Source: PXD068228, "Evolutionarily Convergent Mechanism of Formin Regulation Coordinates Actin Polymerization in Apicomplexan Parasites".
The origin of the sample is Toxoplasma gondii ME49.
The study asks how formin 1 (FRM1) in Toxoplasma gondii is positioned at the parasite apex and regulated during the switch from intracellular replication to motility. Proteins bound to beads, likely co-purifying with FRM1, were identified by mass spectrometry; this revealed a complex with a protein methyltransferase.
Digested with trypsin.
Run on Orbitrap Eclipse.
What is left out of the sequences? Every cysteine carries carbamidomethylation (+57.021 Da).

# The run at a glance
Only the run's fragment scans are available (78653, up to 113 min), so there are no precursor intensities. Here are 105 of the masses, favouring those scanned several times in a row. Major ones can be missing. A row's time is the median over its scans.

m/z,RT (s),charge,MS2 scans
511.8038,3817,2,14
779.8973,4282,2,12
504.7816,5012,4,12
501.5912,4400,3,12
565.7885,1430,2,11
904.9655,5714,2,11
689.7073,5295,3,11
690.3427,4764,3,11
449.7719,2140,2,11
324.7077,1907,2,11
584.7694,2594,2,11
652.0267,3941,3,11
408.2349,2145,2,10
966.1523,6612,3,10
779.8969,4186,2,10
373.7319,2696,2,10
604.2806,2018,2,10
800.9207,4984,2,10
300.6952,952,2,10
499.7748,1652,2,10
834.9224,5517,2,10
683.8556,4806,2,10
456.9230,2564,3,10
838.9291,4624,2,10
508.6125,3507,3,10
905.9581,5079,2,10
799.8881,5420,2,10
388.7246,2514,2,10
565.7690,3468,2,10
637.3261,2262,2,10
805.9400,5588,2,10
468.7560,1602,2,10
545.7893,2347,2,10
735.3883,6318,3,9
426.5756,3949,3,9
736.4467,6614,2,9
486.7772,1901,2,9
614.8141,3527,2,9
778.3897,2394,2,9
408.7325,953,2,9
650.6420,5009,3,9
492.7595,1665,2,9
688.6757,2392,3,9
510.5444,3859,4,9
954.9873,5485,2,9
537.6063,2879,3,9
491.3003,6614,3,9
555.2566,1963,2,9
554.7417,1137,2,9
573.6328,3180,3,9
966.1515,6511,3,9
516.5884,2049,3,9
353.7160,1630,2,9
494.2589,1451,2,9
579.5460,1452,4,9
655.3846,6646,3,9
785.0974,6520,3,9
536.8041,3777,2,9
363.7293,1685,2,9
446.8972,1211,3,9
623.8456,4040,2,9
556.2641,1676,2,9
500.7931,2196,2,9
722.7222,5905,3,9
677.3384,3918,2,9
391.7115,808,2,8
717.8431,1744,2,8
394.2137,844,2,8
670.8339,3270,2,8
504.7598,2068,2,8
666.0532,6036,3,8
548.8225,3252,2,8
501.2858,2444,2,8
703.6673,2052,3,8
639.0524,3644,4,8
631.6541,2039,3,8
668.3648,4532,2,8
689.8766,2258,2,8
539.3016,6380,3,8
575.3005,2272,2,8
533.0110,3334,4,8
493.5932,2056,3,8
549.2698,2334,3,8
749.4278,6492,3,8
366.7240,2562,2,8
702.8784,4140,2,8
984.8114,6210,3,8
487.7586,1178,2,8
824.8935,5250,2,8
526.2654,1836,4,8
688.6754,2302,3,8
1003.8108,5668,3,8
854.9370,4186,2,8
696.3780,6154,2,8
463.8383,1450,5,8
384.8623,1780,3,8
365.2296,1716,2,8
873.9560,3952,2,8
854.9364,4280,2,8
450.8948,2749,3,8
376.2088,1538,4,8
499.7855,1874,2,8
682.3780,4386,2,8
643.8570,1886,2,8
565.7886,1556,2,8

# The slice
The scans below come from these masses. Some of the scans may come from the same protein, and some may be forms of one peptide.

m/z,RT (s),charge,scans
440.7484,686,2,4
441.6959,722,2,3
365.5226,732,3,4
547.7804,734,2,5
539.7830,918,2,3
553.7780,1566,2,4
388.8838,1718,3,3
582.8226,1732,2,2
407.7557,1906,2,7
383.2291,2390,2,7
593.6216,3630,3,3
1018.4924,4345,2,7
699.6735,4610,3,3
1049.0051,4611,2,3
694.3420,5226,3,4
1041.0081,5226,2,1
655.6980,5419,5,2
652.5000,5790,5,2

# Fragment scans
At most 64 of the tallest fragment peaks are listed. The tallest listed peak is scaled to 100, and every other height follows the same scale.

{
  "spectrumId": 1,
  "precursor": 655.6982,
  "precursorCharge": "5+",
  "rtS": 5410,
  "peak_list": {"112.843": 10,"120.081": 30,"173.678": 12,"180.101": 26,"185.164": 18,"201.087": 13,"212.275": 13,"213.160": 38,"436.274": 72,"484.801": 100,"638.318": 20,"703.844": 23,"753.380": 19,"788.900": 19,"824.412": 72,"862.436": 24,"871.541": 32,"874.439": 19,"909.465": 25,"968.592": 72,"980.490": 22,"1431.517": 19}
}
Annotated peaks: 638.318 y(10)++, 703.844 y(11)++, 753.380 y(12)++, 788.900 y(13)++, 824.412 y(14)++, 862.436 y(7)+, 909.465 y(16)++
Candidate peptides:
1. TQM[Oxidation]AMMEMGTEAEAVAAVMYLHNHELHGR - doubtful
2. TQMAM[Oxidation]MEMGTEAEAVAAVMYLHNHELHGR - doubtful
3. TQMAMM[Oxidation]EMGTEAEAVAAVMYLHNHELHGR - doubtful
4. TQMAMMEM[Oxidation]GTEAEAVAAVMYLHNHELHGR - doubtful
Localization is not certain.
Protein: RNA recognition motif-containing protein (TGME49_290660, S8F3H0)

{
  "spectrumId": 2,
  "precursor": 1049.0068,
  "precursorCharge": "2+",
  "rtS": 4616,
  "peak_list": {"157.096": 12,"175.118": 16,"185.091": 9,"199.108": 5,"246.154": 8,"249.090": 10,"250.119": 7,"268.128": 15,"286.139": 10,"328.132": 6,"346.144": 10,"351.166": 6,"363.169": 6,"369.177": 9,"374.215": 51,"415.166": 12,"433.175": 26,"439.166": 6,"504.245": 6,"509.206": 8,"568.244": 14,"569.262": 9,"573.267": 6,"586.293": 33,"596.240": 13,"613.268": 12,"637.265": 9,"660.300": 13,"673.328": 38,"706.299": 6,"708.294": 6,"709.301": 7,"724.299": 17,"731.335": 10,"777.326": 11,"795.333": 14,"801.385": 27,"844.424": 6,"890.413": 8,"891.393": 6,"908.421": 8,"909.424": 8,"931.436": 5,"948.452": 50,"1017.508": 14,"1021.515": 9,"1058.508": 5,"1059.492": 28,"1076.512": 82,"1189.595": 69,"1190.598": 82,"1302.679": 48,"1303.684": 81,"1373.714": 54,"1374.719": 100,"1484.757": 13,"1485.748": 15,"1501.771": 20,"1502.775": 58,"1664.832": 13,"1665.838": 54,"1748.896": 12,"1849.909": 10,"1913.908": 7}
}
Annotated peaks: 157.096 a(2)+, 175.118 y(1)+, 185.091 b(2)+, 199.108 int PT, 246.154 y(2)+, 249.090 int TM[Oxidation], 268.128 b(3)-H2O+, 286.139 b(3)+, 328.132 int PTM[Oxidation]-H2O, 346.144 int PTM[Oxidation], 363.169 int YQA, 369.177 b(4)-CH4SO+, 374.215 y(3)+, 415.166 b(4)-H2O+, 433.175 b(4)+, 439.166 int M[Oxidation]YQ, 509.206 int PTM[Oxidation]Y, 568.244 a(5)+, 569.262 y(5)-NH3+, 586.293 y(5)+, 596.240 b(5)+, 637.265 int PTM[Oxidation]YQ, 660.300 b(6)-CH4SO+, 673.328 y(6)+, 724.299 b(6)+, 731.335 b(7)-CH4SO+, 777.326 b(7)-H2O+, 795.333 b(7)+, 801.385 y(7)+, 844.424 b(8)-CH4SO+, 890.413 b(8)-H2O+, 891.393 b(8)-NH3+, 908.421 b(8)+, 909.424 b(8)+ isotope, 931.436 y(8)-NH3+, 948.452 y(8)+, 1058.508 y(9)-H2O+, 1059.492 y(9)-NH3+, 1076.512 y(9)+, 1189.595 y(10)+, 1190.598 y(10)+ isotope, 1302.679 y(11)+, 1373.714 y(12)+, 1484.757 y(13)-NH3+, 1485.748 y(13)-NH3+ isotope, 1501.771 y(13)+, 1664.832 y(14)+
Candidate peptides:
1. SPTM[Oxidation]YQALIQFQSPDQAR - confident
Protein: RNA recognition motif-containing protein (TGME49_290660, S8F3H0)

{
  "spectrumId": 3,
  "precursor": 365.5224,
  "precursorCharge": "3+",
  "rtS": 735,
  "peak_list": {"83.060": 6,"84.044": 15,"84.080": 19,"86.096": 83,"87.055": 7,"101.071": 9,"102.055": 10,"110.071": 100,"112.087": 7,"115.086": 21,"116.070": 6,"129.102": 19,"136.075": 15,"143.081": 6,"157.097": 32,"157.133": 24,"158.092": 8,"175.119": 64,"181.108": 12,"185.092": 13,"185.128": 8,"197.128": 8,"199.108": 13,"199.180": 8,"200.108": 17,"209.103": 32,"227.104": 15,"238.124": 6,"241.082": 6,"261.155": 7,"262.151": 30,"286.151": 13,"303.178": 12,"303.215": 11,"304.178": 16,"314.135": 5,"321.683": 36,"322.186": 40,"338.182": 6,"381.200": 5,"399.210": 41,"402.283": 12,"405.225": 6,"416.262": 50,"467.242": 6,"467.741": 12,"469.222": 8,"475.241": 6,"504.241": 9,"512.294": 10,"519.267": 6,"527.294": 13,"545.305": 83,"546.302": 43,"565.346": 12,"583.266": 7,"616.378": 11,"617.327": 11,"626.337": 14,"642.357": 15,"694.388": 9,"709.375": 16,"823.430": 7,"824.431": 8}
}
Annotated peaks: 86.096 immonium L/I, 87.055 immonium N, 110.071 immonium H, 112.087 immonium R-NH3, 157.133 int AL-CO, 158.092 y(1)-NH3+, 175.119 y(1)+, 181.108 a(2)+, 185.128 int AL, 200.108 y(3)++, 209.103 b(2)+, 262.151 y(2)+, 304.178 b(3)-H2O+, 322.186 b(3)+, 338.182 int LHS, 381.200 y(3)-H2O+, 399.210 y(3)+, 405.225 b(4)-CH4SO+, 469.222 b(4)+, 512.294 y(4)+, 519.267 b(5)-CH4SO+, 583.266 b(5)+, 626.337 y(5)+, 709.375 y(6)-CH4SO+
Candidate peptides:
1. HALM[Oxidation]NLHSR - confident
Protein: RNA recognition motif-containing protein (TGME49_290660, S8F3H0)

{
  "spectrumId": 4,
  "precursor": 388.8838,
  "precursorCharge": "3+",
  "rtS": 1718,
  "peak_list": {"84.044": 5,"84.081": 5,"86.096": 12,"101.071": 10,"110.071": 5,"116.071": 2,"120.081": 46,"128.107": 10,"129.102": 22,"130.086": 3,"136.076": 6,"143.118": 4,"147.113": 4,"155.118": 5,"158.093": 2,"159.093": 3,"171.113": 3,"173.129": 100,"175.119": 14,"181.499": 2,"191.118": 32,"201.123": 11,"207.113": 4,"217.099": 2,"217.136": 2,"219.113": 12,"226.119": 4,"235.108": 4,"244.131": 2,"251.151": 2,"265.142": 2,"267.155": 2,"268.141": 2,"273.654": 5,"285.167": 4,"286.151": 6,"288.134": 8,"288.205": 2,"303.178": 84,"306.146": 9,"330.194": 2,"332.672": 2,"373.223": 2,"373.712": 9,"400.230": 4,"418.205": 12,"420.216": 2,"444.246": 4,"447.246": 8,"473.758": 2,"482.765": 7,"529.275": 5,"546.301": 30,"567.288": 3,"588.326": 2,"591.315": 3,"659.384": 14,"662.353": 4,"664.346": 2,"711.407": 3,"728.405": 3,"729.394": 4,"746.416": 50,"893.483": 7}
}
Annotated peaks: 84.044 immonium Q-NH3, 84.081 immonium K-NH3, 86.096 immonium L/I, 101.071 immonium Q, 120.081 immonium F, 143.118 int VA-CO, 158.093 y(1)-NH3+, 171.113 int VA, 173.129 a(2)+, 175.119 y(1)+, 191.118 int AF-CO, 201.123 b(2)+, 207.113 int FS-CO, 217.099 int FS-H2O, 219.113 int AF, 235.108 int FS, 244.131 int KD, 265.142 y(4)-NH3++, 273.654 y(4)++, 285.167 y(2)-H2O+, 286.151 y(2)-NH3+, 288.134 int AFS-H2O, 303.178 y(2)+, 306.146 int AFS, 330.194 y(5)++, 373.712 y(6)++, 418.205 y(3)+, 444.246 int SIKD, 447.246 y(7)++, 473.758 y(8)-H2O++, 482.765 y(8)++, 529.275 y(4)-NH3+, 546.301 y(4)+, 659.384 y(5)+, 728.405 y(6)-H2O+, 729.394 y(6)-NH3+, 746.416 y(6)+, 893.483 y(7)+
Candidate peptides:
1. TVAFSIKDQR - confident
Protein: RNA recognition motif-containing protein (TGME49_290660, S8F3H0)

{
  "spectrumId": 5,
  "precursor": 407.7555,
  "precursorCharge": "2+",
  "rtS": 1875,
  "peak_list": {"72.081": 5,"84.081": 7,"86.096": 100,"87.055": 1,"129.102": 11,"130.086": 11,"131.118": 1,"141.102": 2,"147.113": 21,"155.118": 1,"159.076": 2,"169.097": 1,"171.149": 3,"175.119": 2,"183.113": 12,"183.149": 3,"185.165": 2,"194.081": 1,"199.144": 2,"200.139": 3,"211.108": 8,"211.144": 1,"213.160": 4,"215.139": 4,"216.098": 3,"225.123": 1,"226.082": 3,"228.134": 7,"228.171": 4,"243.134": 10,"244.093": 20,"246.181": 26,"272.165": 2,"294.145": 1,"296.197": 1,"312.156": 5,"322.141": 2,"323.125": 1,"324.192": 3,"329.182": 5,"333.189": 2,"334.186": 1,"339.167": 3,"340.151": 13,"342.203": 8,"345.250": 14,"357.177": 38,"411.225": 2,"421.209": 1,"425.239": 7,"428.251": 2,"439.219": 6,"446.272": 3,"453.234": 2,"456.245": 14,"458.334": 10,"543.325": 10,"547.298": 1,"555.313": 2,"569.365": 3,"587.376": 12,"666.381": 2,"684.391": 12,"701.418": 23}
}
Annotated peaks: 72.081 immonium V, 84.081 immonium K-NH3, 86.096 immonium L/I, 87.055 immonium N, 129.102 y(1)-H2O+, 130.086 y(1)-NH3+, 147.113 y(1)+, 171.149 int VV-CO, 185.165 int LV-CO, 199.144 int VV, 200.139 a(2)+, 211.108 b(2)-NH3+, 213.160 int LV, 215.139 int EL-CO, 216.098 int NE-CO, 225.123 int EL-H2O, 226.082 int NE-H2O, 228.134 b(2)+, 228.171 y(2)-H2O+, 243.134 int EL, 244.093 int NE, 246.181 y(2)+, 324.192 int ELV-H2O, 329.182 a(3)+, 339.167 b(3)-H2O+, 340.151 b(3)-NH3+, 342.203 int ELV, 345.250 y(3)+, 357.177 b(3)+, 453.234 b(4)-NH3+, 456.245 int NELV, 458.334 y(4)+, 569.365 y(5)-H2O+, 587.376 y(5)+, 684.391 y(6)-NH3+, 701.418 y(6)+
Candidate peptides:
1. LNELVVK - confident
Protein: RNA recognition motif-containing protein (TGME49_290660, S8F3H0)

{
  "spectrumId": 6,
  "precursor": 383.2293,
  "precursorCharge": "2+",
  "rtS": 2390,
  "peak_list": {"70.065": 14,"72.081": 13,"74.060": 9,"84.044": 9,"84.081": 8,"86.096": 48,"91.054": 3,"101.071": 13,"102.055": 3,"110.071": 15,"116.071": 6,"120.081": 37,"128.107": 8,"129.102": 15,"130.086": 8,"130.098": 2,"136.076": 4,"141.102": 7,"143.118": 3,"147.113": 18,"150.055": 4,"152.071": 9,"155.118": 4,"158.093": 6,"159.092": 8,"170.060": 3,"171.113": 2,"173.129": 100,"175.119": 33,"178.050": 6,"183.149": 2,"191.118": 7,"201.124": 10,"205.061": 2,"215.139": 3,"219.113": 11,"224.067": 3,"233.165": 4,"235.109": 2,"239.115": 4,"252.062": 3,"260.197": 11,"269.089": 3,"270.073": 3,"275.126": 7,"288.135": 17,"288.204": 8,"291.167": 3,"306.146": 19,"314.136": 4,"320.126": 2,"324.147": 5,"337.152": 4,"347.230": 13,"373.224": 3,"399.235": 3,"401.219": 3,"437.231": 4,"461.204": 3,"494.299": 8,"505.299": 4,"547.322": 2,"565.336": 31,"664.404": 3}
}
Against scan 4, the neutral mass is about 399.19 Da lighter. The peaks in common include that scan's b(2)+. Moved by the same mass: scan 4's y(4)+ to 147.113 (y(1)+ here), y(5)+ to 260.197 (y(2)+ here), y(6)+ to 347.230 (y(3)+ here), y(7)+ to 494.299 (y(4)+ here).
Annotated peaks: 72.081 immonium V, 74.060 a(1)+, 84.081 immonium K-NH3, 86.096 immonium L/I, 120.081 immonium F, 129.102 y(1)-H2O+, 130.086 y(1)-NH3+, 143.118 int VA-CO, 147.113 y(1)+, 171.113 int VA, 173.129 a(2)+, 191.118 int AF-CO, 201.124 b(2)+, 219.113 int AF, 235.109 int FS, 260.197 y(2)+, 288.135 int AFS-H2O, 306.146 int AFS, 347.230 y(3)+, 401.219 b(4)-H2O+, 494.299 y(4)+, 547.322 y(5)-H2O+, 565.336 y(5)+, 664.404 y(6)+
Candidate peptides:
1. TVAFSIK - confident
Protein: RNA recognition motif-containing protein (TGME49_290660, S8F3H0)

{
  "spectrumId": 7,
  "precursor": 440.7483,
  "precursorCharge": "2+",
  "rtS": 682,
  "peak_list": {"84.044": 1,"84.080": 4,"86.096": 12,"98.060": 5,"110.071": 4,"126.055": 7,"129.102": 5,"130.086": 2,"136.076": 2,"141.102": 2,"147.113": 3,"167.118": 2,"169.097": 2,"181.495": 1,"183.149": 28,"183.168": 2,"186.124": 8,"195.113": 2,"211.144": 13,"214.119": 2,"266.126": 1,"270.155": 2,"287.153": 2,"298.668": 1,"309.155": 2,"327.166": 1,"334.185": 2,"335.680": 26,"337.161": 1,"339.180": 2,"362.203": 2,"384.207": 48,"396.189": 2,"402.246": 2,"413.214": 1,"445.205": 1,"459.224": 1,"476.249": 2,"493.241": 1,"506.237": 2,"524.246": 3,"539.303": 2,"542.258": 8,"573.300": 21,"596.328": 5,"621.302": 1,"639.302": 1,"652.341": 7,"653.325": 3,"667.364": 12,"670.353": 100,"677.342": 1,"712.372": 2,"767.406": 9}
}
Annotated peaks: 84.044 immonium Q-NH3, 84.080 immonium K-NH3, 86.096 immonium L/I, 129.102 y(1)-H2O+, 130.086 y(1)-NH3+, 147.113 y(1)+, 167.118 int PP-CO, 183.149 a(2)+, 195.113 int PP, 211.144 b(2)+, 287.153 y(5)++, 309.155 int PPN, 327.166 y(6)-NH3++, 335.680 y(6)++, 362.203 y(3)+, 384.207 y(7)++, 396.189 int PPNS, 459.224 y(4)-NH3+, 476.249 y(4)+, 493.241 int PPPNS, 524.246 int PPNSQ, 573.300 y(5)+, 621.302 int PPPNSQ, 652.341 y(6)-H2O+, 653.325 y(6)-NH3+, 670.353 y(6)+, 767.406 y(7)+
Candidate peptides:
1. LPPPNSQK - confident
Protein: RNA recognition motif-containing protein (TGME49_290660, S8F3H0)

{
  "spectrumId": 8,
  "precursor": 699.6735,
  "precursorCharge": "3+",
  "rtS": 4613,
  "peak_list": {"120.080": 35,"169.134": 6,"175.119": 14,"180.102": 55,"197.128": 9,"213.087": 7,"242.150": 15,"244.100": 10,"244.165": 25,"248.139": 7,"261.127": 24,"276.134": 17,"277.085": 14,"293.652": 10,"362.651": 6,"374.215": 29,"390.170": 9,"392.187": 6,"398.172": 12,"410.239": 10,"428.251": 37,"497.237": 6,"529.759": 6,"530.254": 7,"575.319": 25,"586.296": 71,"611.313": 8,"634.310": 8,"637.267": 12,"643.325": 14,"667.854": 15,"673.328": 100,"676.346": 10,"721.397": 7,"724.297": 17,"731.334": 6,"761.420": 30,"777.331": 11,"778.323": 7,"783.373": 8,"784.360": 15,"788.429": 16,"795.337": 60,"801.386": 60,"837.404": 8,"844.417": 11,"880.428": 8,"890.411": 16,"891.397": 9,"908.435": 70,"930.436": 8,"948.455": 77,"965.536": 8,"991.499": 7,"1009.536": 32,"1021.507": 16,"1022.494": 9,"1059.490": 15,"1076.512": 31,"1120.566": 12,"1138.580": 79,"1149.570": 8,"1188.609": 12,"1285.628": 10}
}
Same neutral mass as scan 2, at another charge and at about the same time. Shared peaks include scan 2's b(7)+, y(1)+, y(3)+, y(5)+, y(6)+, y(7)+, y(8)+ and y(9)+.
Annotated peaks: 120.080 immonium F, 175.119 y(1)+, 213.087 int PD, 242.150 int IQ, 248.139 int QF-CO, 276.134 int QF, 293.652 y(5)++, 374.215 y(3)+, 392.187 y(7)-H2O++, 529.759 y(9)-H2O++, 586.296 y(5)+, 637.267 int PTM[Oxidation]YQ, 643.325 y(11)-NH3++, 673.328 y(6)+, 724.297 b(6)+, 731.334 b(7)-CH4SO+, 777.331 b(7)-H2O+, 783.373 y(7)-H2O+, 784.360 y(7)-NH3+, 795.337 b(7)+, 801.386 y(7)+, 844.417 b(8)-CH4SO+, 890.411 b(8)-H2O+, 891.397 b(8)-NH3+, 930.436 y(8)-H2O+, 948.455 y(8)+, 1021.507 b(9)+, 1059.490 y(9)-NH3+, 1076.512 y(9)+, 1149.570 b(10)+
Candidate peptides:
1. SPTM[Oxidation]YQALIQFQSPDQAR - confident
Protein: RNA recognition motif-containing protein (TGME49_290660, S8F3H0)
Likely also present: IM[Oxidation]ETFSVFPSPK (2+, m/z 699.85): 244.165 y(2)+, 261.127 b(2)+, 390.170 b(3)+, 428.251 y(4)+, 575.319 y(5)+, 761.420 y(7)+, 1009.536 y(9)+, 1138.580 y(10)+

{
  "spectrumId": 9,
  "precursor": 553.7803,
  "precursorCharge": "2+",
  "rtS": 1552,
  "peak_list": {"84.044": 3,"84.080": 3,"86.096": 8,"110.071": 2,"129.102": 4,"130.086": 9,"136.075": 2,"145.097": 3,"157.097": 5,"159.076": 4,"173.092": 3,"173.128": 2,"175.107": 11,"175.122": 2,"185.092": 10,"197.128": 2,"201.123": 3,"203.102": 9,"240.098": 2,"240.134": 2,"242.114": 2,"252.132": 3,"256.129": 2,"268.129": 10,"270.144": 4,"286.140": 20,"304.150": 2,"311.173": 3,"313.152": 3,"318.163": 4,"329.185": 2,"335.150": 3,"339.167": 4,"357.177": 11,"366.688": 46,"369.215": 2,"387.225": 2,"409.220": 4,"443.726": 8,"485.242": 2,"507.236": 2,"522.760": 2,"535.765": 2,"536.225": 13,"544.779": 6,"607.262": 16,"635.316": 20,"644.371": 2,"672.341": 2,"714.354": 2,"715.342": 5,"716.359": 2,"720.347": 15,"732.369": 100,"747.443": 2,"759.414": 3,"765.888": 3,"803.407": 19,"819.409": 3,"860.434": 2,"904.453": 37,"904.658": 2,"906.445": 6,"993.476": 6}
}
Annotated peaks: 84.044 immonium E-H2O, 145.097 int TA-CO, 173.092 int TA, 175.107 a(2)+, 185.092 b(2)-H2O+, 203.102 b(2)+, 252.132 int TAP-H2O, 270.144 int TAP, 286.140 b(3)-H2O+, 304.150 b(3)+, 318.163 y(5)++, 357.177 b(4)-H2O+, 366.688 y(6)++, 409.220 y(3)+, 443.726 y(8)-H2O++, 544.779 p-H2O++, 635.316 y(5)+, 714.354 y(6)-H2O+, 715.342 y(6)-NH3+, 732.369 y(6)+, 803.407 y(7)+, 904.453 y(8)+
Candidate peptides:
1. TTTAPPESFR - confident
Protein: RNA recognition motif-containing protein (TGME49_290660, S8F3H0)

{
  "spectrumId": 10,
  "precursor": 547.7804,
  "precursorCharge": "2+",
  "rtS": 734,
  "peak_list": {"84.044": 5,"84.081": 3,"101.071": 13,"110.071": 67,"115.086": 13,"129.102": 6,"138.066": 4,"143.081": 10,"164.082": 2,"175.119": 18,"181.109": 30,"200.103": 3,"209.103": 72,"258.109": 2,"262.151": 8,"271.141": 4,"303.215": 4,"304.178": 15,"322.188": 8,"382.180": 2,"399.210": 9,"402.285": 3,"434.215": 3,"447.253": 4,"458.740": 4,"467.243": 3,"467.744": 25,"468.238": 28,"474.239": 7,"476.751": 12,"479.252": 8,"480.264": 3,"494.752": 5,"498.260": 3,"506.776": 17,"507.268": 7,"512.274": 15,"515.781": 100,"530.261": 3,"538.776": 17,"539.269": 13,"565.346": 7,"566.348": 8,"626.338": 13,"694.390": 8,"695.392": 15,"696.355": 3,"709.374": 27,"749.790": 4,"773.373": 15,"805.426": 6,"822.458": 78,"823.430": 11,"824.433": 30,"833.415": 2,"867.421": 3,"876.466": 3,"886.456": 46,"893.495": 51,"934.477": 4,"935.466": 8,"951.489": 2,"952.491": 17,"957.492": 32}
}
The same neutral mass as scan 3, at another charge and at about the same time. Recurring here: scan 3's b(2)+, b(3)+, y(1)+, y(2)+, y(3)+ and y(5)+.
Annotated peaks: 110.071 immonium H, 175.119 y(1)+, 181.109 a(2)+, 209.103 b(2)+, 262.151 y(2)+, 304.178 b(3)-H2O+, 322.188 b(3)+, 382.180 y(3)-NH3+, 399.210 y(3)+, 447.253 y(8)-CH4SO++, 479.252 y(8)++, 515.781 p-CH4SO++, 538.776 p-H2O++, 539.269 p-NH3++, 626.338 y(5)+, 696.355 b(6)+, 709.374 y(6)-CH4SO+, 773.373 y(6)+, 822.458 y(7)-CH4SO+, 833.415 b(7)+, 886.456 y(7)+, 893.495 y(8)-CH4SO+, 957.492 y(8)+
Candidate peptides:
1. HALM[Oxidation]NLHSR - confident
Protein: RNA recognition motif-containing protein (TGME49_290660, S8F3H0)

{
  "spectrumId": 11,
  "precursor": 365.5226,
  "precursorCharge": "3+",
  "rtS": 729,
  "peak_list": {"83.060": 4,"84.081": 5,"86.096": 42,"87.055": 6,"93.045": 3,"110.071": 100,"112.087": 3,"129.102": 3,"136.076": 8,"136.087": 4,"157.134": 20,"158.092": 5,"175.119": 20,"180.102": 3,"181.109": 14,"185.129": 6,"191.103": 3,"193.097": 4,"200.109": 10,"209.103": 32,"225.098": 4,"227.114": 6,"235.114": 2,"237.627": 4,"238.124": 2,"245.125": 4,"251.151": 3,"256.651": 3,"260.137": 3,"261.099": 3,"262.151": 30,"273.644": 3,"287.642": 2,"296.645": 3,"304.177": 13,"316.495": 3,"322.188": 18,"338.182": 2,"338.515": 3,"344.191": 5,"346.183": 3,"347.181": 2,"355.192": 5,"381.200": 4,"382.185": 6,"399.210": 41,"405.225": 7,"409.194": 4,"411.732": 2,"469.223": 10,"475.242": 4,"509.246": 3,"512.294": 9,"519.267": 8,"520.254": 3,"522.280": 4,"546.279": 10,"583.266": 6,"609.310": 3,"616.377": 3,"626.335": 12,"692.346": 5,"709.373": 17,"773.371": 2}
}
The same neutral mass as scan 10, at another charge and at about the same time. Recurring here: scan 10's b(2)+, b(3)+, y(1)+, y(2)+, y(3)+, y(5)+ and y(6)+.
Annotated peaks: 86.096 immonium L/I, 87.055 immonium N, 110.071 immonium H, 112.087 immonium R-NH3, 157.134 int AL-CO, 158.092 y(1)-NH3+, 175.119 y(1)+, 181.109 a(2)+, 185.129 int AL, 191.103 y(3)-H2O++, 200.109 y(3)++, 209.103 b(2)+, 225.098 int HS, 235.114 b(4)++, 245.125 y(2)-NH3+, 251.151 int LH, 256.651 y(4)++, 262.151 y(2)+, 304.177 b(3)-H2O+, 322.188 b(3)+, 338.182 int LHS, 344.191 p-CH4SO+++, 381.200 y(3)-H2O+, 382.185 y(3)-NH3+, 399.210 y(3)+, 405.225 b(4)-CH4SO+, 469.223 b(4)+, 512.294 y(4)+, 519.267 b(5)-CH4SO+, 583.266 b(5)+, 609.310 y(5)-NH3+, 626.335 y(5)+, 709.373 y(6)-CH4SO+, 773.371 y(6)+
Candidate peptides:
1. HALM[Oxidation]NLHSR - confident
Protein: RNA recognition motif-containing protein (TGME49_290660, S8F3H0)

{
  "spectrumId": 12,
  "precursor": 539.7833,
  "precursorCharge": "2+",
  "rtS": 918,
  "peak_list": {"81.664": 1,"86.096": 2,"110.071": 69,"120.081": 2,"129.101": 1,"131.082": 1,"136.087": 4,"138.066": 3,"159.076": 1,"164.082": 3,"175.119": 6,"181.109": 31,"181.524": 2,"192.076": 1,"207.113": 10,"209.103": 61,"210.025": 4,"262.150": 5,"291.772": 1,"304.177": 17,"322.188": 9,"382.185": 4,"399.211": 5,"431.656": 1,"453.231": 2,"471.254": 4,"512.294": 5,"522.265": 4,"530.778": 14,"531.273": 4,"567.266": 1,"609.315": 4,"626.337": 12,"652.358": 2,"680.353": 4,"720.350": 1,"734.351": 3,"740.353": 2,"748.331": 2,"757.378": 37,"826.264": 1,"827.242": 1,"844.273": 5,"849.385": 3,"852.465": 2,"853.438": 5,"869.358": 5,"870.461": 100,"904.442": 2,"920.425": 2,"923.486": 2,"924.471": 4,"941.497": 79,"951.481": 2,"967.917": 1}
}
Compared with scan 3, this peptide measures about 15.99 Da lighter. Shared peaks include scan 3's b(2)+, b(3)+, y(1)+, y(2)+, y(3)+, y(4)+ and y(5)+. Moved by the same mass: that scan's b(4)+ to 453.231, b(5)+ to 567.266.
Annotated peaks: 86.096 immonium L/I, 110.071 immonium H, 175.119 y(1)+, 181.109 a(2)+, 209.103 b(2)+, 262.150 y(2)+, 304.177 b(3)-H2O+, 322.188 b(3)+, 382.185 y(3)-NH3+, 399.211 y(3)+, 453.231 b(4)+, 471.254 y(8)++, 512.294 y(4)+, 530.778 p-H2O++, 531.273 p-NH3++, 567.266 b(5)+, 609.315 y(5)-NH3+, 626.337 y(5)+, 652.358 a(6)+, 680.353 b(6)+, 740.353 y(6)-NH3+, 757.378 y(6)+, 853.438 y(7)-NH3+, 870.461 y(7)+, 904.442 b(8)+, 923.486 y(8)-H2O+, 924.471 y(8)-NH3+, 941.497 y(8)+
Candidate peptides:
1. HALMNLHSR - confident
Protein: RNA recognition motif-containing protein (TGME49_290660, S8F3H0)

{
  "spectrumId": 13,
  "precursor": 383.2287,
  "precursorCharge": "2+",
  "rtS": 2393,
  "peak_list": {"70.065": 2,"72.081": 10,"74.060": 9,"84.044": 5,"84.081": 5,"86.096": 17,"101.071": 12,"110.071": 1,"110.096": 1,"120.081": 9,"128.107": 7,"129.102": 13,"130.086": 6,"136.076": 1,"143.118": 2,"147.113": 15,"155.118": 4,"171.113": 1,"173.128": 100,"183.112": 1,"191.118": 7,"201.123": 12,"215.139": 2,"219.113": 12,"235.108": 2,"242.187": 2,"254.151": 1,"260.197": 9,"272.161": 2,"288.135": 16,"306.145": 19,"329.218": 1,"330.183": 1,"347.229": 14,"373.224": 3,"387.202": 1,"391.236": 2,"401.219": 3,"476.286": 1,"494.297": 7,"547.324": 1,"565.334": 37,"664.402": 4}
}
Same precursor as scan 6 and at about the same time. The peaks in common include scan 6's b(2)+, y(1)+, y(2)+, y(3)+, y(4)+, y(5)+ and y(6)+.
Annotated peaks: 72.081 immonium V, 74.060 a(1)+, 84.081 immonium K-NH3, 86.096 immonium L/I, 120.081 immonium F, 129.102 y(1)-H2O+, 130.086 y(1)-NH3+, 143.118 int VA-CO, 147.113 y(1)+, 171.113 int VA, 173.128 a(2)+, 183.112 b(2)-H2O+, 191.118 int AF-CO, 201.123 b(2)+, 219.113 int AF, 235.108 int FS, 242.187 y(2)-H2O+, 254.151 b(3)-H2O+, 260.197 y(2)+, 272.161 b(3)+, 288.135 int AFS-H2O, 306.145 int AFS, 329.218 y(3)-H2O+, 347.229 y(3)+, 401.219 b(4)-H2O+, 476.286 y(4)-H2O+, 494.297 y(4)+, 547.324 y(5)-H2O+, 565.334 y(5)+, 664.402 y(6)+
Candidate peptides:
1. TVAFSIK - confident
Protein: RNA recognition motif-containing protein (TGME49_290660, S8F3H0)

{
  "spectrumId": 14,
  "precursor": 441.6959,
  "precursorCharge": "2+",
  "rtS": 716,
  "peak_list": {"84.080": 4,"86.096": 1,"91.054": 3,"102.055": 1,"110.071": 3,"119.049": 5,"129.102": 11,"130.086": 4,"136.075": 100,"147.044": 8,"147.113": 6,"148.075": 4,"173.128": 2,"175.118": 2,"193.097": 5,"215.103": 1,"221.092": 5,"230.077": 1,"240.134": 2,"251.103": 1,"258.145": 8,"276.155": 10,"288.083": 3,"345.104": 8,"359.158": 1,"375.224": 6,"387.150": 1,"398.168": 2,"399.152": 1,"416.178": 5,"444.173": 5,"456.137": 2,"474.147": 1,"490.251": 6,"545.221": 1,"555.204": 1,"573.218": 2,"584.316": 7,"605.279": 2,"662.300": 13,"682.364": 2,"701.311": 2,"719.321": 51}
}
Annotated peaks: 84.080 immonium K-NH3, 102.055 immonium E, 129.102 y(1)-H2O+, 130.086 y(1)-NH3+, 136.075 immonium Y, 147.113 y(1)+, 193.097 a(2)+, 215.103 int DV, 221.092 b(2)+, 230.077 int GGD, 258.145 y(2)-H2O+, 276.155 y(2)+, 288.083 int GDD, 345.104 int GGDD, 375.224 y(3)+, 387.150 int GDDV, 490.251 y(4)+, 605.279 y(5)+, 662.300 y(6)+, 701.311 y(7)-H2O+, 719.321 y(7)+
Candidate peptides:
1. YGGDDVEK - confident
Protein: RNA recognition motif-containing protein (TGME49_290660, S8F3H0)

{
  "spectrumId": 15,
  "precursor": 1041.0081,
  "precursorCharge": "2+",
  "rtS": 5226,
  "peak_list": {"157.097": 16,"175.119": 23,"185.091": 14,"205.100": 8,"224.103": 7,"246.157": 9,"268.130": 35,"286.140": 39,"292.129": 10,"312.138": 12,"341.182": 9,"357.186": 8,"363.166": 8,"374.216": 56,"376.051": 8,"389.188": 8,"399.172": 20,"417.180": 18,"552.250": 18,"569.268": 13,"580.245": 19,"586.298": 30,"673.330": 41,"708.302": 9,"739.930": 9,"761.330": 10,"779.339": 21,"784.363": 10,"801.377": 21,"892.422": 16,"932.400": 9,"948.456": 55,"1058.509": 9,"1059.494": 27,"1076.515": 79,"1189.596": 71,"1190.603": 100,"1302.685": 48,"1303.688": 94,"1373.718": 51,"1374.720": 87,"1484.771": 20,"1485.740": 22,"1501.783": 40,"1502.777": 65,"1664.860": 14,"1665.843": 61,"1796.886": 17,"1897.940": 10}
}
Against scan 8, the neutral mass is about 16.00 Da lighter. Recurring here: scan 8's y(1)+, y(3)+, y(5)+, y(6)+, y(7)+, y(8)+ and y(9)+. Moved by the same mass: that scan's b(6)+ to 708.302, b(7)+ to 779.339.
Annotated peaks: 157.097 a(2)+, 175.119 y(1)+, 185.091 b(2)+, 246.157 y(2)+, 268.130 b(3)-H2O+, 286.140 b(3)+, 292.129 int YQ, 357.186 y(3)-NH3+, 363.166 int YQA, 374.216 y(3)+, 389.188 a(4)+, 399.172 b(4)-H2O+, 417.180 b(4)+, 552.250 a(5)+, 569.268 y(5)-NH3+, 580.245 b(5)+, 586.298 y(5)+, 673.330 y(6)+, 708.302 b(6)+, 761.330 b(7)-H2O+, 779.339 b(7)+, 784.363 y(7)-NH3+, 801.377 y(7)+, 892.422 b(8)+, 948.456 y(8)+, 1058.509 y(9)-H2O+, 1059.494 y(9)-NH3+, 1076.515 y(9)+, 1189.596 y(10)+, 1190.603 y(10)+ isotope, 1302.685 y(11)+, 1373.718 y(12)+, 1484.771 y(13)-NH3+, 1501.783 y(13)+, 1502.777 y(13)+ isotope, 1664.860 y(14)+
Candidate peptides:
1. SPTMYQALIQFQSPDQAR - confident
Protein: RNA recognition motif-containing protein (TGME49_290660, S8F3H0)

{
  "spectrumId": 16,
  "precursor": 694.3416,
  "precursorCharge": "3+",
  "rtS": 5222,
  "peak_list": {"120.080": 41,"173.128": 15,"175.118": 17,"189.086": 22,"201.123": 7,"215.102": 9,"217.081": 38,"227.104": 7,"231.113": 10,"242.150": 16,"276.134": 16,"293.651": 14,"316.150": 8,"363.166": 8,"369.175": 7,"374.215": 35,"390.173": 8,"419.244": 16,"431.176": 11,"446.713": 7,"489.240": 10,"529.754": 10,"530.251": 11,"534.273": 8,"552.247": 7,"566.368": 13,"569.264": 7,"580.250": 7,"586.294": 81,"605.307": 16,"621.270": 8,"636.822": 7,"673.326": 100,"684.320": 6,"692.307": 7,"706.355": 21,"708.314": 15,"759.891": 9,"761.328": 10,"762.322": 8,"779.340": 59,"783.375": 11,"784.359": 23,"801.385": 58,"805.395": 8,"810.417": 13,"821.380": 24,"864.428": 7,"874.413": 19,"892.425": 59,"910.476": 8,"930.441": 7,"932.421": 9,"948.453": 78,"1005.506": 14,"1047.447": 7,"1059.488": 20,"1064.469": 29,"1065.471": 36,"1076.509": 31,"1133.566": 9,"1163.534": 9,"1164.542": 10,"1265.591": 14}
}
The same neutral mass as scan 15, in a different charge state and at about the same time. Recurring here: that scan's b(8)+, y(1)+, y(3)+, y(5)+, y(6)+, y(7)+, y(8)+ and y(9)+.
Annotated peaks: 120.080 immonium F, 175.118 y(1)+, 242.150 int IQ, 276.134 int QF, 293.651 y(5)++, 363.166 int YQA, 374.215 y(3)+, 489.240 y(4)+, 529.754 y(9)-H2O++, 530.251 y(9)-NH3++, 552.247 a(5)+, 569.264 y(5)-NH3+, 580.250 b(5)+, 586.294 y(5)+, 621.270 int PTMYQ, 673.326 y(6)+, 692.307 int PTMYQA, 761.328 b(7)-H2O+, 779.340 b(7)+, 783.375 y(7)-H2O+, 784.359 y(7)-NH3+, 801.385 y(7)+, 864.428 a(8)+, 874.413 b(8)-H2O+, 892.425 b(8)+, 930.441 y(8)-H2O+, 948.453 y(8)+, 1005.506 b(9)+, 1059.488 y(9)-NH3+, 1076.509 y(9)+, 1133.566 b(10)+
Candidate peptides:
1. SPTMYQALIQFQSPDQAR - confident
Protein: RNA recognition motif-containing protein (TGME49_290660, S8F3H0)

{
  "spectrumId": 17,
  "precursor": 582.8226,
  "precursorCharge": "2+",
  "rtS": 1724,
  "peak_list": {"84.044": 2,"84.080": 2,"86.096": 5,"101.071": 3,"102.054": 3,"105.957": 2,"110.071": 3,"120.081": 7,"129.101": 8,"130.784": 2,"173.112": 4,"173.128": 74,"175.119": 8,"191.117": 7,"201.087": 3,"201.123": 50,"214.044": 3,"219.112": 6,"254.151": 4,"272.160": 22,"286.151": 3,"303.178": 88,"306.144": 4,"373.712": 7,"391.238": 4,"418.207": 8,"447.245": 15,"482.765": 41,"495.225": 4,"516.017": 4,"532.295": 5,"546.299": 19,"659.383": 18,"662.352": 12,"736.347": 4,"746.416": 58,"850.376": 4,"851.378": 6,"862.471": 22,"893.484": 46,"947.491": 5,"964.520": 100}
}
Same neutral mass as scan 4, at another charge and at about the same time. The peaks in common include that scan's y(3)+, y(4)+, y(5)+, y(6)+, y(6)++, y(7)+, y(7)++ and y(8)++.
Annotated peaks: 84.044 immonium Q-NH3, 84.080 immonium K-NH3, 86.096 immonium L/I, 101.071 immonium Q, 120.081 immonium F, 173.128 a(2)+, 175.119 y(1)+, 191.117 int AF-CO, 201.123 b(2)+, 219.112 int AF, 254.151 b(3)-H2O+, 272.160 b(3)+, 286.151 y(2)-NH3+, 303.178 y(2)+, 306.144 int AFS, 373.712 y(6)++, 418.207 y(3)+, 447.245 y(7)++, 482.765 y(8)++, 532.295 y(9)++, 546.299 y(4)+, 659.383 y(5)+, 746.416 y(6)+, 862.471 b(8)+, 893.484 y(7)+, 947.491 y(8)-NH3+, 964.520 y(8)+
Candidate peptides:
1. TVAFSIKDQR - confident
Protein: RNA recognition motif-containing protein (TGME49_290660, S8F3H0)

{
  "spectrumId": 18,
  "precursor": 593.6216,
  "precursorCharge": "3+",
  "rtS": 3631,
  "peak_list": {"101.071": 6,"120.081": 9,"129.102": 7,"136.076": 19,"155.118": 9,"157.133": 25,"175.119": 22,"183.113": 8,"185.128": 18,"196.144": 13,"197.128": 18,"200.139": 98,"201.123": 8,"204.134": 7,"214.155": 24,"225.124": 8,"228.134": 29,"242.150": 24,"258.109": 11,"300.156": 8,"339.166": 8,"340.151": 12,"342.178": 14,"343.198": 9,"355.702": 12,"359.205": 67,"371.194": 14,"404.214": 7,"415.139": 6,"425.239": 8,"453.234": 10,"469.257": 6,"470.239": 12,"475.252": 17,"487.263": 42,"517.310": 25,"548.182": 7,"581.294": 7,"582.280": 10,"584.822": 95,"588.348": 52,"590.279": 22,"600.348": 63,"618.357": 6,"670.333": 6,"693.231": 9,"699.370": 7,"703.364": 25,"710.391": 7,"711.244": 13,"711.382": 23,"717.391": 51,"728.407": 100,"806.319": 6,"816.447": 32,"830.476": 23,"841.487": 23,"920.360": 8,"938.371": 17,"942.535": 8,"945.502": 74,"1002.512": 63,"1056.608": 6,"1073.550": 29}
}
Annotated peaks: 101.071 immonium Q, 136.076 immonium Y, 175.119 y(1)+, 200.139 a(2)+, 228.134 b(2)+, 342.178 y(3)-NH3+, 343.198 int TLQ, 355.702 y(6)-H2O++, 359.205 y(3)+, 469.257 y(4)-H2O+, 470.239 y(4)-NH3+, 487.263 y(4)+, 600.348 y(5)+, 710.391 y(6)-H2O+, 711.382 y(6)-NH3+, 728.407 y(6)+, 841.487 y(7)+, 920.360 b(8)-H2O+, 938.371 b(8)+, 942.535 y(8)+
Candidate peptides:
1. NIYDGCNTLQIQPSR - confident
Protein: RNA recognition motif-containing protein (TGME49_290660, S8F3H0)
Likely also present: QLDLEASAALR (2+, m/z 593.82): 242.150 b(2)+, 517.310 y(5)+, 588.348 y(6)+, 717.391 y(7)+, 830.476 y(8)+, 945.502 y(9)+

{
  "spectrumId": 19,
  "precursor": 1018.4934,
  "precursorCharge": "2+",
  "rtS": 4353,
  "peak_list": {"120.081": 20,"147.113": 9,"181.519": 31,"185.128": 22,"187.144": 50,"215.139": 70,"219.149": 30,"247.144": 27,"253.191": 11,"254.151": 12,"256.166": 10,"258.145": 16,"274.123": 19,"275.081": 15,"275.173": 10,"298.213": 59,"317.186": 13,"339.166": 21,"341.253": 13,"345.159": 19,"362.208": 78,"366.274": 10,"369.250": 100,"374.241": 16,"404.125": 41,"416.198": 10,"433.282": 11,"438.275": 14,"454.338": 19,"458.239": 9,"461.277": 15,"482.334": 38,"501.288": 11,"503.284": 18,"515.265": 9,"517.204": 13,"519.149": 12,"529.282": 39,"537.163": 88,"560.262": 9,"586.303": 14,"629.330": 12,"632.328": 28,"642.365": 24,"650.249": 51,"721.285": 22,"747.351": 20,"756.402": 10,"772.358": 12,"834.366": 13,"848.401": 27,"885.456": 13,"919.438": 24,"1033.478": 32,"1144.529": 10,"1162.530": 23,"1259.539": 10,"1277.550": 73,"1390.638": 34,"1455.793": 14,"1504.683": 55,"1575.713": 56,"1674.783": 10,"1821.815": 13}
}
Annotated peaks: 120.081 immonium F, 147.113 y(1)+, 187.144 a(2)+, 215.139 b(2)+, 219.149 int FV-CO, 247.144 int FV, 258.145 y(2)-NH3+, 275.173 y(2)+, 362.208 b(3)+, 374.241 y(3)+, 433.282 a(4)+, 461.277 b(4)+, 503.284 y(4)+, 629.330 b(6)-NH3+, 632.328 y(5)+, 747.351 y(6)+, 848.401 y(7)+, 919.438 y(8)+, 1033.478 y(9)+, 1162.530 y(10)+, 1259.539 y(11)-H2O+, 1277.550 y(11)+, 1390.638 y(12)+, 1504.683 y(13)+, 1575.713 y(14)+, 1674.783 y(15)+
Candidate peptides:
1. TIFVANLDENATDEEVQK - confident
Protein: RNA recognition motif-containing protein (TGME49_290660, S8F3H0)

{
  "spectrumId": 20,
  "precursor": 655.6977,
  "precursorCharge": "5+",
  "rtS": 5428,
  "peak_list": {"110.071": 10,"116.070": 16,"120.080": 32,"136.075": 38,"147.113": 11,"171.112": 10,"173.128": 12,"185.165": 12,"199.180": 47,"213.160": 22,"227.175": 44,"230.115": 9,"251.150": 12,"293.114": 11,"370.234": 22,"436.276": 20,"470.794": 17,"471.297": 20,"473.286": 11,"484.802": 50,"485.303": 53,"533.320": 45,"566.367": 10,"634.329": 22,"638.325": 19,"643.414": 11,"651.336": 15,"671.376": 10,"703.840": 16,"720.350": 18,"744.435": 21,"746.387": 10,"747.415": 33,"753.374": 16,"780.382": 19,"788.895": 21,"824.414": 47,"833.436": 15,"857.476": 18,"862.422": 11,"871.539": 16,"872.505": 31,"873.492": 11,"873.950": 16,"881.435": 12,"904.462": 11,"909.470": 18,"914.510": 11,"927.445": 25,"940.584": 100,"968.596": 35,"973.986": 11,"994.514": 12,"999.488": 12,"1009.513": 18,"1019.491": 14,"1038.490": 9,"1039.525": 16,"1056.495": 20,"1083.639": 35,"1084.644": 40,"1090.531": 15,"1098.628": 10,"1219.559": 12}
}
Annotated peaks: 110.071 immonium H, 136.075 immonium Y, 230.115 b(2)+, 638.325 y(10)++, 703.840 y(11)++, 753.374 y(12)++, 780.382 y(13)-NH3++, 788.895 y(13)++, 824.414 y(14)++, 862.422 y(7)+, 873.950 y(15)++, 909.470 y(16)++, 973.986 y(17)++, 999.488 y(8)+, 1009.513 y(18)++
Candidate peptides:
1. TQM[Oxidation]AMMEMGTEAEAVAAVMYLHNHELHGR - doubtful
2. TQMAM[Oxidation]MEMGTEAEAVAAVMYLHNHELHGR - doubtful
3. TQMAMM[Oxidation]EMGTEAEAVAAVMYLHNHELHGR - doubtful
4. TQMAMMEM[Oxidation]GTEAEAVAAVMYLHNHELHGR - doubtful
Localization is not certain.
Protein: RNA recognition motif-containing protein (TGME49_290660, S8F3H0)

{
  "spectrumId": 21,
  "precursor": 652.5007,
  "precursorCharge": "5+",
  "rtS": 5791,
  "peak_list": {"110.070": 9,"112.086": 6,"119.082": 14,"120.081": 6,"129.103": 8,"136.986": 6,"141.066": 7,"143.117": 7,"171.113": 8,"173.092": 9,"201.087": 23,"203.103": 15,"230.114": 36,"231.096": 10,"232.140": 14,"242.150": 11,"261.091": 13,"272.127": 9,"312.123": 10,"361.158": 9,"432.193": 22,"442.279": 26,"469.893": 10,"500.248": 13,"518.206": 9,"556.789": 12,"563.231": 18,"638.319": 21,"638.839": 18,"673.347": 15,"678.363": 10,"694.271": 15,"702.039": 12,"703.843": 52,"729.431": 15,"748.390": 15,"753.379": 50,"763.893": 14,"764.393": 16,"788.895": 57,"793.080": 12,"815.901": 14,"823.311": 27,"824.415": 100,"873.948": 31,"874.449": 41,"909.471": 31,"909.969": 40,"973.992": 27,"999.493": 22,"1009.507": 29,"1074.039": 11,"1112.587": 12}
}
Annotated peaks: 110.070 immonium H, 112.086 immonium R-NH3, 143.117 int AV-CO, 171.113 int AV, 173.092 int EA-CO, 201.087 int EA, 203.103 int TE-CO, 230.114 b(2)+, 231.096 int TE, 232.140 y(2)+, 242.150 int AVA, 261.091 int ME, 272.127 int AEA, 361.158 b(3)+, 432.193 b(4)+, 500.248 y(8)++, 556.789 y(9)++, 563.231 b(5)+, 638.319 y(10)++, 673.347 y(18)+++, 694.271 b(6)+, 703.843 y(11)++, 748.390 y(6)+, 753.379 y(12)++, 788.895 y(13)++, 815.901 y(14)-NH3++, 823.311 b(7)+, 824.415 y(14)++, 873.948 y(15)++, 874.449 y(15)++ isotope, 909.471 y(16)++, 909.969 y(16)++ isotope, 973.992 y(17)++, 999.493 y(8)+, 1009.507 y(18)++, 1074.039 y(19)++, 1112.587 y(9)+
Candidate peptides:
1. TQMAMMEMGTEAEAVAAVMYLHNHELHGR - confident
Protein: RNA recognition motif-containing protein (TGME49_290660, S8F3H0)

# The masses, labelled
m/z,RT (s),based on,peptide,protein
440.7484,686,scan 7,LPPPNSQK,RNA recognition motif-containing protein (S8F3H0)
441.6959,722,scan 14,YGGDDVEK,RNA recognition motif-containing protein (S8F3H0)
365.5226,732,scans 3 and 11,HALM[Oxidation]NLHSR,RNA recognition motif-containing protein (S8F3H0)
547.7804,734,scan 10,HALM[Oxidation]NLHSR,RNA recognition motif-containing protein (S8F3H0)
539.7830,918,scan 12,HALMNLHSR,RNA recognition motif-containing protein (S8F3H0)
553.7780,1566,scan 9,TTTAPPESFR,RNA recognition motif-containing protein (S8F3H0)
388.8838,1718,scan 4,TVAFSIKDQR,RNA recognition motif-containing protein (S8F3H0)
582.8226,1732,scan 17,TVAFSIKDQR,RNA recognition motif-containing protein (S8F3H0)
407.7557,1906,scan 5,LNELVVK,RNA recognition motif-containing protein (S8F3H0)
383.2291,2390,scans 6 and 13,TVAFSIK,RNA recognition motif-containing protein (S8F3H0)
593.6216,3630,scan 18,NIYDGCNTLQIQPSR,RNA recognition motif-containing protein (S8F3H0)
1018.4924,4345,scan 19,TIFVANLDENATDEEVQK,RNA recognition motif-containing protein (S8F3H0)
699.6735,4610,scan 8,SPTM[Oxidation]YQALIQFQSPDQAR,RNA recognition motif-containing protein (S8F3H0)
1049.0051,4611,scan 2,SPTM[Oxidation]YQALIQFQSPDQAR,RNA recognition motif-containing protein (S8F3H0)
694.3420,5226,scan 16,SPTMYQALIQFQSPDQAR,RNA recognition motif-containing protein (S8F3H0)
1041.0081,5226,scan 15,SPTMYQALIQFQSPDQAR,RNA recognition motif-containing protein (S8F3H0)
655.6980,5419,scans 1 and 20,TQM[Oxidation]AMMEMGTEAEAVAAVMYLHNHELHGR (site uncertain),RNA recognition motif-containing protein (S8F3H0)
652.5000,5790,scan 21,TQMAMMEMGTEAEAVAAVMYLHNHELHGR,RNA recognition motif-containing protein (S8F3H0)

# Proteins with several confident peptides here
- Scans 1, 2, 3, 4, 5, 6, 7, 8, 9, 10, 11, 12, 13, 14, 15, 16, 17, 18, 19, 20 and 21: 11 peptides of RNA recognition motif-containing protein (TGME49_290660, S8F3H0). These scans cover residues 5-14, 51-99, 321-328, 339-356, 367-384 and 407-435 of its 446 residues.